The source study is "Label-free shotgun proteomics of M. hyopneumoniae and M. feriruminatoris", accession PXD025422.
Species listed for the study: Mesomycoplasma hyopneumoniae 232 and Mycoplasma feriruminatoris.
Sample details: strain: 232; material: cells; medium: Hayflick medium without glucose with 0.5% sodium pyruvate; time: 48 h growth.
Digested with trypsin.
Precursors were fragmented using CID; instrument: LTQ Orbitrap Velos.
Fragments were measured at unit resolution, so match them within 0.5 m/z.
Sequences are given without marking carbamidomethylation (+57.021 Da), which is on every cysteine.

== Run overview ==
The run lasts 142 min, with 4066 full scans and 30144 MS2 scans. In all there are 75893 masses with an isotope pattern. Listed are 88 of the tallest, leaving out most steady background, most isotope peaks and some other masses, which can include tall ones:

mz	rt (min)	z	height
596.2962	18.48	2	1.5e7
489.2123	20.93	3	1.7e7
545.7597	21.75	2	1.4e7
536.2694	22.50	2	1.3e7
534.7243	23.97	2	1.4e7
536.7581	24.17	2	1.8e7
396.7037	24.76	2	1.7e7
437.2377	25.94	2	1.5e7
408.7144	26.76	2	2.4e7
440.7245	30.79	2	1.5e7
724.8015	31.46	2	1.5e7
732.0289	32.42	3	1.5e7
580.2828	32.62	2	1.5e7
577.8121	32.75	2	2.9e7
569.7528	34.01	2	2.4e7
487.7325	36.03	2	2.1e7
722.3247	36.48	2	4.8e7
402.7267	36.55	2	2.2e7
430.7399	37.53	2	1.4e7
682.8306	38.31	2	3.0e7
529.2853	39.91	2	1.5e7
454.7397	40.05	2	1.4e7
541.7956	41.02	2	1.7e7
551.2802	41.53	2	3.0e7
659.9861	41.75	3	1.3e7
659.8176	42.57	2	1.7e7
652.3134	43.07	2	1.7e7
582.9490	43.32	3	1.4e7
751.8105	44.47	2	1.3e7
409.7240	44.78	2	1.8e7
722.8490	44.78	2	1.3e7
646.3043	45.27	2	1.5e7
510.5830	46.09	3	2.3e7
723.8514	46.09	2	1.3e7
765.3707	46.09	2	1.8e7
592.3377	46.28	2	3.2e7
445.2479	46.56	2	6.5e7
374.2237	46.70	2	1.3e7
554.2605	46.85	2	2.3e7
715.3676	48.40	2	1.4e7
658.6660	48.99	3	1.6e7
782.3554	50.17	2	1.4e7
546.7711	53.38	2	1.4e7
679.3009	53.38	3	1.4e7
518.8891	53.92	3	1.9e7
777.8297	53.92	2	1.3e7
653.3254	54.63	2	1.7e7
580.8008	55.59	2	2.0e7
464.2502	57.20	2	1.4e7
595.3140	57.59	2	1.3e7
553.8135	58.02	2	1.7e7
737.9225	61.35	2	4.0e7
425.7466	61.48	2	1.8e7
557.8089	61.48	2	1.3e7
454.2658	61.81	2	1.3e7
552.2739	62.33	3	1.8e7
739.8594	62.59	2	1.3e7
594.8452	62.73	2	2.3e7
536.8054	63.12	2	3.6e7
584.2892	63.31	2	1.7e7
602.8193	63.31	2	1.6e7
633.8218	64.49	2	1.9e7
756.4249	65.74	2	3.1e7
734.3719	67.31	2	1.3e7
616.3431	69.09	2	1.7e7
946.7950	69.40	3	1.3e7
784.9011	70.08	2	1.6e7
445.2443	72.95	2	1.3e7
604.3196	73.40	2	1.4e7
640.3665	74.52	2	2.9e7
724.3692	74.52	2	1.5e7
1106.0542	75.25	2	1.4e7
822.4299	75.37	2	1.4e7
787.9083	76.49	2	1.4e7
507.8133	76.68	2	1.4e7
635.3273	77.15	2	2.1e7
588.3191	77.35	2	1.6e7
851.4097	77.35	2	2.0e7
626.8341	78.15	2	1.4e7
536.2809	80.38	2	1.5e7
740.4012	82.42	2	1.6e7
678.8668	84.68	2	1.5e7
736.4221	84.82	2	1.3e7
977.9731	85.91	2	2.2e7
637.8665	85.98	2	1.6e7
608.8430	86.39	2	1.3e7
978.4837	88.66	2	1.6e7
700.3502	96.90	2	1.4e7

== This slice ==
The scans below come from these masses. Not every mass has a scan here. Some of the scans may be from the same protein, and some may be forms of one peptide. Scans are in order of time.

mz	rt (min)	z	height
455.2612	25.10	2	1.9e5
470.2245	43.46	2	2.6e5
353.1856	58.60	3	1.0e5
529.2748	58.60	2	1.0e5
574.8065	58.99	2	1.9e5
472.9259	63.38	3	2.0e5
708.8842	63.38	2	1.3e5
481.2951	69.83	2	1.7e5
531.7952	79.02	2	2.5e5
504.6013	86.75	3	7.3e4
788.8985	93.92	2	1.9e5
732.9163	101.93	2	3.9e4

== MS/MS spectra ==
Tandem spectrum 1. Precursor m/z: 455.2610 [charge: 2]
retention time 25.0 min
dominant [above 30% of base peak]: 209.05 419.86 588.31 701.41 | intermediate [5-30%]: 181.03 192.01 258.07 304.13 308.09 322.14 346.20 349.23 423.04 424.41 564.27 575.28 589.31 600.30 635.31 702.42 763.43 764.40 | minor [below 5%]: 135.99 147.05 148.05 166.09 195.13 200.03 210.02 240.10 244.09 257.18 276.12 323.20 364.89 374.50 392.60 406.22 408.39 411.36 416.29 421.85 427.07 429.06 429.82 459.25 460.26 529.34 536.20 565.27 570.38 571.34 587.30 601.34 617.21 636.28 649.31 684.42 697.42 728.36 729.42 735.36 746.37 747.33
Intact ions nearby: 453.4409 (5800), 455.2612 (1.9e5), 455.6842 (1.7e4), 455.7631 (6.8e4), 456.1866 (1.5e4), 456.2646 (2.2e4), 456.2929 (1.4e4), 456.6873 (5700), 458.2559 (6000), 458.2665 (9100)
Best candidate: AHLEIAQK
Chance of being right: 0.99
Source protein: Probable nicotinate-nucleotide adenylyltransferase (nadD, Q600I1, Mesomycoplasma hyopneumoniae)
Matched peaks: 147.05 = y1, 181.03 = a2, 192.01 = b2-17, 209.05 = b2, 258.07 = y2-17, 304.13 = b3-18, 322.14 = b3, 346.20 = y3, 419.86 = y7^2+, 459.25 = y4, 564.27 = b5, 565.27 = b5 isotope, 570.38 = y5-18, 588.31 = y5, 589.31 = y5 isotope, 617.21 = b6-18, 635.31 = b6, 636.28 = b6 isotope, 701.41 = y6, 702.42 = y6 isotope, 746.37 = b7-17, 763.43 = b7

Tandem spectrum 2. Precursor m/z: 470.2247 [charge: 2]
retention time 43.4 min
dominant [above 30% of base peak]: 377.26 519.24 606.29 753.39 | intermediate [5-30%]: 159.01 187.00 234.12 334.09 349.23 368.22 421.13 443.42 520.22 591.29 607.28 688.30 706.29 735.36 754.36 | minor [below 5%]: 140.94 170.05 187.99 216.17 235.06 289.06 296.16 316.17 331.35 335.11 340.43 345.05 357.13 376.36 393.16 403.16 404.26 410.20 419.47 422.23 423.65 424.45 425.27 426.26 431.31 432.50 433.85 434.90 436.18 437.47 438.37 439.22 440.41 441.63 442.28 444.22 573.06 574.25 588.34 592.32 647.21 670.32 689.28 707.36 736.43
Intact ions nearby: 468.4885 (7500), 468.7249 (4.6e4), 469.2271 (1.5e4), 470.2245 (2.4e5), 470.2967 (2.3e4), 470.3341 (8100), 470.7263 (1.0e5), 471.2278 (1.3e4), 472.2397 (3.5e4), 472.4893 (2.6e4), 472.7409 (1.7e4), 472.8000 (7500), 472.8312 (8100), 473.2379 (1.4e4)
Best candidate: GEFSGLDSK
Chance of being right: 0.99
Source protein: Probable nicotinate-nucleotide adenylyltransferase (nadD, Q600I1, Mesomycoplasma hyopneumoniae)
Matched peaks: 159.01 = a2, 187.00 = b2, 234.12 = y2, 334.09 = b3, 349.23 = y3, 368.22 = y7-18^2+, 377.26 = y7^2+, 403.16 = b4-18, 421.13 = b4, 422.23 = b4 isotope, 519.24 = y5, 520.22 = y5 isotope, 588.34 = y6-18, 591.29 = b6, 592.32 = b6 isotope, 606.29 = y6, 607.28 = y6 isotope, 688.30 = b7-18, 706.29 = b7, 707.36 = b7 isotope, 735.36 = y7-18, 736.43 = y7-18 isotope, 753.39 = y7, 754.36 = y7 isotope

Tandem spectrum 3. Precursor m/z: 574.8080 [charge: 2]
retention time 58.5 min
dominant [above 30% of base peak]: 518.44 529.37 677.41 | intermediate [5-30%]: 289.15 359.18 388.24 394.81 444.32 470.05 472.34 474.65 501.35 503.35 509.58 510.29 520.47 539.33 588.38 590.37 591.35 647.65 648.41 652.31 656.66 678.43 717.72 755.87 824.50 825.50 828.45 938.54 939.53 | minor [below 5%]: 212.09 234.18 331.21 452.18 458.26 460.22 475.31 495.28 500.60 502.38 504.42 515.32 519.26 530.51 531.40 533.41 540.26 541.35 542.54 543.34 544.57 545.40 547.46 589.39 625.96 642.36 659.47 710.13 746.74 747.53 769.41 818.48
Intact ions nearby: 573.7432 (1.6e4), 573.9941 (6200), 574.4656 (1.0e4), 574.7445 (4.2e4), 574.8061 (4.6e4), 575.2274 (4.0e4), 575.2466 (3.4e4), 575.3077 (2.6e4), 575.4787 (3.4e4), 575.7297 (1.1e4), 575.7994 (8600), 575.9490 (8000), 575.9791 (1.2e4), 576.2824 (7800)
Best candidate: LPNFSSSQIR
Chance of being right: 0.95
Source protein: Probable nicotinate-nucleotide adenylyltransferase (nadD, Q600I1, Mesomycoplasma hyopneumoniae)
Matched peaks: 444.32 = a4, 472.34 = b4, 503.35 = y4, 504.42 = y4 isotope, 518.44 = y9^2+, 541.35 = b5-18, 590.37 = y5, 591.35 = y5 isotope, 659.47 = y6-18, 677.41 = y6, 678.43 = y6 isotope, 824.50 = y7, 825.50 = y7 isotope, 938.54 = y8, 939.53 = y8 isotope

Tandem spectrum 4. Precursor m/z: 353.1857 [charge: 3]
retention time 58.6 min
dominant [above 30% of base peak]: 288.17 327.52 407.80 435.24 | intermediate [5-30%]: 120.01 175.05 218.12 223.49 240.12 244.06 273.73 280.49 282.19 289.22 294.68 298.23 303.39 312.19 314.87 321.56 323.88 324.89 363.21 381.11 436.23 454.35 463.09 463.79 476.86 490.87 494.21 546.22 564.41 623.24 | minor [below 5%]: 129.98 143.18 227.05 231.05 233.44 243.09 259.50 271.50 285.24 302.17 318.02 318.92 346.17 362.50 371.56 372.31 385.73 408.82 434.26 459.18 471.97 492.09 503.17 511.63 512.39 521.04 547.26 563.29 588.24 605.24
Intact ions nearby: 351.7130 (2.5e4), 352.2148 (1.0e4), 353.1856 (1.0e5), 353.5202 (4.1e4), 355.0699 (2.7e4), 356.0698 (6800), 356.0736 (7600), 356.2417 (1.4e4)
Best candidate: DQHLEFLR
Chance of being right: 0.99
Source protein: Probable nicotinate-nucleotide adenylyltransferase (nadD, Q600I1, Mesomycoplasma hyopneumoniae)
Matched peaks: 120.01 = immonium F, 175.05 = y1, 218.12 = y3^2+, 227.05 = b2-17, 244.06 = b2, 273.73 = y4-18^2+, 288.17 = y2, 312.19 = b5^2+, 381.11 = b3, 407.80 = y6^2+, 435.24 = y3, 436.23 = y3 isotope, 494.21 = b4, 564.41 = y4, 623.24 = b5

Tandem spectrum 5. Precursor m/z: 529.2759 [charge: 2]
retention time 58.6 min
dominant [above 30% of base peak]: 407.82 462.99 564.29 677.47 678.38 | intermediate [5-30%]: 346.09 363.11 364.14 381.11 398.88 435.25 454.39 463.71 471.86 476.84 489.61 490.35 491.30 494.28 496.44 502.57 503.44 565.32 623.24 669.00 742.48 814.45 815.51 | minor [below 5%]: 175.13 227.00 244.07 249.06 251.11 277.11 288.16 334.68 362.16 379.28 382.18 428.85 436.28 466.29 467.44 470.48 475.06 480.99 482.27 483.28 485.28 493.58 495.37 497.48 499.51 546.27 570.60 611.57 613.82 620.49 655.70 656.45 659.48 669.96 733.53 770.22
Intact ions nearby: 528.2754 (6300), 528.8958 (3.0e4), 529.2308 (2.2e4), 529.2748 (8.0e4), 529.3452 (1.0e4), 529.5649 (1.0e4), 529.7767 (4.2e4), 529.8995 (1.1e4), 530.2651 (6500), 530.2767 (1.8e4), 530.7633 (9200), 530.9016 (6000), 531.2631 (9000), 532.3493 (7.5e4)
Same neutral mass as scan 4, at another charge and at about the same time. Shared peaks include scan 4's b3, b4, b5, y1, y2, y3, y4 and y6^2+.
Best candidate: DQHLEFLR
Chance of being right: 0.99
Source protein: Probable nicotinate-nucleotide adenylyltransferase (nadD, Q600I1, Mesomycoplasma hyopneumoniae)
Matched peaks: 175.13 = y1, 227.00 = b2-17, 244.07 = b2, 288.16 = y2, 363.11 = b3-18, 381.11 = b3, 382.18 = b3 isotope, 407.82 = y6^2+, 435.25 = y3, 436.28 = y3 isotope, 462.99 = y7-18^2+, 471.86 = y7^2+, 494.28 = b4, 495.37 = b4 isotope, 546.27 = y4-18, 564.29 = y4, 565.32 = y4 isotope, 623.24 = b5, 677.47 = y5, 678.38 = y5 isotope, 814.45 = y6, 815.51 = y6 isotope

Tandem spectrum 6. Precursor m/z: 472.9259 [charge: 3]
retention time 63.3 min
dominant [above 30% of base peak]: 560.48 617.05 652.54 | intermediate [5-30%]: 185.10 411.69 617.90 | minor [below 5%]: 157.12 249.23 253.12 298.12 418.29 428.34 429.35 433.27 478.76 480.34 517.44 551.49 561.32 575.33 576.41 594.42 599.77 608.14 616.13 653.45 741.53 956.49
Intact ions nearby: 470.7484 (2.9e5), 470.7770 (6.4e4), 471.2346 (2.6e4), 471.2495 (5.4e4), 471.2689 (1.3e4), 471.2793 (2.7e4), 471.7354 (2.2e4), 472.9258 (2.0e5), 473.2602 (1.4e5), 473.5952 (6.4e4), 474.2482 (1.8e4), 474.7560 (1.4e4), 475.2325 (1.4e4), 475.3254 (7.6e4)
Best candidate: IAIYGGTFNPVHK
Chance of being right: 0.99
Source protein: Probable nicotinate-nucleotide adenylyltransferase (nadD, Q600I1, Mesomycoplasma hyopneumoniae)
Matched peaks: 157.12 = a2, 185.10 = b2, 478.76 = y9^2+, 480.34 = y4, 551.49 = y10-18^2+, 560.48 = y10^2+, 575.33 = b6, 617.05 = y11^2+, 652.54 = y12^2+, 956.49 = y9

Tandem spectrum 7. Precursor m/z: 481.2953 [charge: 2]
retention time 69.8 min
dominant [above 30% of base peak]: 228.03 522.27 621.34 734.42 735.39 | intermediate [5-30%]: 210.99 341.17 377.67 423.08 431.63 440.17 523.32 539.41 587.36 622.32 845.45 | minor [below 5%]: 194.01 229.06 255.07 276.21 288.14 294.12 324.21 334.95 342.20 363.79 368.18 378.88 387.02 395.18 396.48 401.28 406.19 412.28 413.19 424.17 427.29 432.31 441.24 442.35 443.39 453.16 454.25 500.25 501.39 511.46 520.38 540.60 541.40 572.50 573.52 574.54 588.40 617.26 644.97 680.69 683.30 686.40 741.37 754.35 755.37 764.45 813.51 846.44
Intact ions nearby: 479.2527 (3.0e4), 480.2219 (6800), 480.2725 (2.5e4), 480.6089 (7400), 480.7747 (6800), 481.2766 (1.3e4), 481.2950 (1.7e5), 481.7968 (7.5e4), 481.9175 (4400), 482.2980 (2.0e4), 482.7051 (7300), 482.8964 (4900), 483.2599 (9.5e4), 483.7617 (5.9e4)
Best candidate: VQLVVFTR
Chance of being right: 0.99
Source protein: Probable nicotinate-nucleotide adenylyltransferase (nadD, Q600I1, Mesomycoplasma hyopneumoniae)
Matched peaks: 210.99 = b2-17, 228.03 = b2, 276.21 = y2, 324.21 = b3-17, 341.17 = b3, 412.28 = a4, 423.08 = y3, 424.17 = y3 isotope, 440.17 = b4, 441.24 = b4 isotope, 522.27 = y4, 523.32 = y4 isotope, 539.41 = b5, 621.34 = y5, 622.32 = y5 isotope, 686.40 = b6, 734.42 = y6, 735.39 = y6 isotope, 845.45 = y7-17, 846.44 = y7-17 isotope

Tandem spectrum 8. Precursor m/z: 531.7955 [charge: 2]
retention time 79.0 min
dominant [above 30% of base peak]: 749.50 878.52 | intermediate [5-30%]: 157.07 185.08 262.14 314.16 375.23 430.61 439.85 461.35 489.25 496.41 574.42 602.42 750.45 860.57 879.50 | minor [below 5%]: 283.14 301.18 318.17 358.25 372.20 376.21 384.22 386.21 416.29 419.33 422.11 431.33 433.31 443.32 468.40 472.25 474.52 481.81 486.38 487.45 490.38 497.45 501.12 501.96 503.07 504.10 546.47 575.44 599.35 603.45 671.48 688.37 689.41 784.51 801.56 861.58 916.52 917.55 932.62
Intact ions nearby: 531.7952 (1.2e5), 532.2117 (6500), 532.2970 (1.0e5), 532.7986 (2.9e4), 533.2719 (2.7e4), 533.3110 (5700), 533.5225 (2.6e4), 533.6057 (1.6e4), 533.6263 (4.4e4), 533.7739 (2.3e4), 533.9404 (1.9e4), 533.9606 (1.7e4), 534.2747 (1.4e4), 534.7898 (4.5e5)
Best candidate: AIEFLNLDK
Chance of being right: 0.99
Source protein: Probable nicotinate-nucleotide adenylyltransferase (nadD, Q600I1, Mesomycoplasma hyopneumoniae)
Matched peaks: 157.07 = a2, 185.08 = b2, 262.14 = y2, 314.16 = b3, 375.23 = y3, 376.21 = y3 isotope, 433.31 = a4, 439.85 = y7^2+, 461.35 = b4, 472.25 = y4-17, 489.25 = y4, 490.38 = y4 isotope, 496.41 = y8^2+, 574.42 = b5, 575.44 = b5 isotope, 602.42 = y5, 603.45 = y5 isotope, 688.37 = b6, 689.41 = b6 isotope, 749.50 = y6, 750.45 = y6 isotope, 784.51 = b7-17, 801.56 = b7, 860.57 = y7-18, 878.52 = y7, 879.50 = y7 isotope, 916.52 = b8, 917.55 = b8 isotope

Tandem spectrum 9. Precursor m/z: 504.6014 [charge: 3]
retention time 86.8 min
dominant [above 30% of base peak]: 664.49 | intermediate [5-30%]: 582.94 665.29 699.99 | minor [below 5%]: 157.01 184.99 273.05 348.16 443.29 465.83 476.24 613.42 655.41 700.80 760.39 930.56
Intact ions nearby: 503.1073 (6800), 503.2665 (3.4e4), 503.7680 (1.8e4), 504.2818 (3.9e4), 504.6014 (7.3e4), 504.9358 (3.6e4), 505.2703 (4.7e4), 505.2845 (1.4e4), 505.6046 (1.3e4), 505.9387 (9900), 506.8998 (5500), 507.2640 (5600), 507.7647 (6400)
Best candidate: LAYYAGLFHDLTK
Chance of being right: 0.99
Source protein: Probable nicotinate-nucleotide adenylyltransferase (nadD, Q600I1, Mesomycoplasma hyopneumoniae)
Matched peaks: 184.99 = b2, 348.16 = b3, 443.29 = y11^3+, 465.83 = y8^2+, 476.24 = y4, 582.94 = y10^2+, 664.49 = y11^2+, 699.99 = y12^2+, 760.39 = y6, 930.56 = y8

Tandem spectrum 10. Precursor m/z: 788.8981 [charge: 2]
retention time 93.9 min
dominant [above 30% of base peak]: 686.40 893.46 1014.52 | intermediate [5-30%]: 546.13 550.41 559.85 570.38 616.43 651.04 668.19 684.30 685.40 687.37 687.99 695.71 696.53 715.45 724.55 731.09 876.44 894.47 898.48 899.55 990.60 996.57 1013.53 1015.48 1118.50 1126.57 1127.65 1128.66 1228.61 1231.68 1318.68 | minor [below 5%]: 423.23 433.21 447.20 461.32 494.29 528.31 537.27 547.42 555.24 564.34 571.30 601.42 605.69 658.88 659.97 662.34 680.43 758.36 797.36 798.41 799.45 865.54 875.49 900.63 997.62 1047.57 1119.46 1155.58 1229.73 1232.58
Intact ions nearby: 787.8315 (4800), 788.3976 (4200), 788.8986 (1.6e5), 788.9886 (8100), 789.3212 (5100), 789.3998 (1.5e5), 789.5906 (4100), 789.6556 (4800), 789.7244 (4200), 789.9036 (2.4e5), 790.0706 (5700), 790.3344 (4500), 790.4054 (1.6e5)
Best candidate: VSYTIDTINFFEK
Chance of being right: 0.99
Source protein: Probable nicotinate-nucleotide adenylyltransferase (nadD, Q600I1, Mesomycoplasma hyopneumoniae)
Matched peaks: 433.21 = b4-18, 546.13 = b5-18, 564.34 = b5, 570.38 = y4, 684.30 = y5, 797.36 = y6, 875.49 = b8-18, 893.46 = b8, 894.47 = b8 isotope, 898.48 = y7, 990.60 = b9-17, 996.57 = y8-17, 997.62 = y8-17 isotope, 1013.53 = y8

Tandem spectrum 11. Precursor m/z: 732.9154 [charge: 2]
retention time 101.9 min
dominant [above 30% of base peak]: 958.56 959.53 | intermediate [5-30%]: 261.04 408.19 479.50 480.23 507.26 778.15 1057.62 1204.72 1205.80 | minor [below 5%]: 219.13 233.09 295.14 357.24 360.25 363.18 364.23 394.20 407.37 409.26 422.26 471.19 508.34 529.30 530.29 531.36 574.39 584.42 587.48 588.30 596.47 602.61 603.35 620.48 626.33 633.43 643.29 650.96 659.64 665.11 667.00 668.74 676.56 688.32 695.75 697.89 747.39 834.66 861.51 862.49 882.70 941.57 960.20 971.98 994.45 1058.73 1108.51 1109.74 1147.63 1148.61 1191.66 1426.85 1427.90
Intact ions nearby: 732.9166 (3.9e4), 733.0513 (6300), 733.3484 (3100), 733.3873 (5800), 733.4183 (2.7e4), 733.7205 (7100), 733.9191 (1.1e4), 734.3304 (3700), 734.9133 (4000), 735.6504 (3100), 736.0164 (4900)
Best candidate: LFFVPNYINPLK
Chance of being right: 0.99
Source protein: Probable nicotinate-nucleotide adenylyltransferase (nadD, Q600I1, Mesomycoplasma hyopneumoniae)
Matched peaks: 233.09 = a2, 261.04 = b2, 408.19 = b3, 409.26 = b3 isotope, 471.19 = y4, 480.23 = y8^2+, 507.26 = b4, 508.34 = b4 isotope, 529.30 = y9^2+, 584.42 = y5, 958.56 = y8, 959.53 = y8 isotope, 994.45 = b8, 1057.62 = y9, 1058.73 = y9 isotope, 1204.72 = y10, 1205.80 = y10 isotope

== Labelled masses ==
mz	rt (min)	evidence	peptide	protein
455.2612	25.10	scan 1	AHLEIAQK	nadD
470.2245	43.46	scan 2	GEFSGLDSK	nadD
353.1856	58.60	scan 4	DQHLEFLR	nadD
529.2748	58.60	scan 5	DQHLEFLR	nadD
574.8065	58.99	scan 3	LPNFSSSQIR	nadD
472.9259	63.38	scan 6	IAIYGGTFNPVHK	nadD
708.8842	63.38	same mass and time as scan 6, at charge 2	IAIYGGTFNPVHK	nadD
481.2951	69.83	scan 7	VQLVVFTR	nadD
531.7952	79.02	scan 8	AIEFLNLDK	nadD
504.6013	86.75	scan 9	LAYYAGLFHDLTK	nadD
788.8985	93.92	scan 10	VSYTIDTINFFEK	nadD
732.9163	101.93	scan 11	LFFVPNYINPLK	nadD

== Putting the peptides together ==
- Scans 1, 2, 3, 4, 5, 6, 7, 8, 9, 10 and 11: 10 peptides of Probable nicotinate-nucleotide adenylyltransferase (nadD, Q600I1, Mesomycoplasma hyopneumoniae). These scans cover residues 6-47, 83-95, 127-134, 155-164, 166-174, 223-235 and 240-247 of its 361 residues.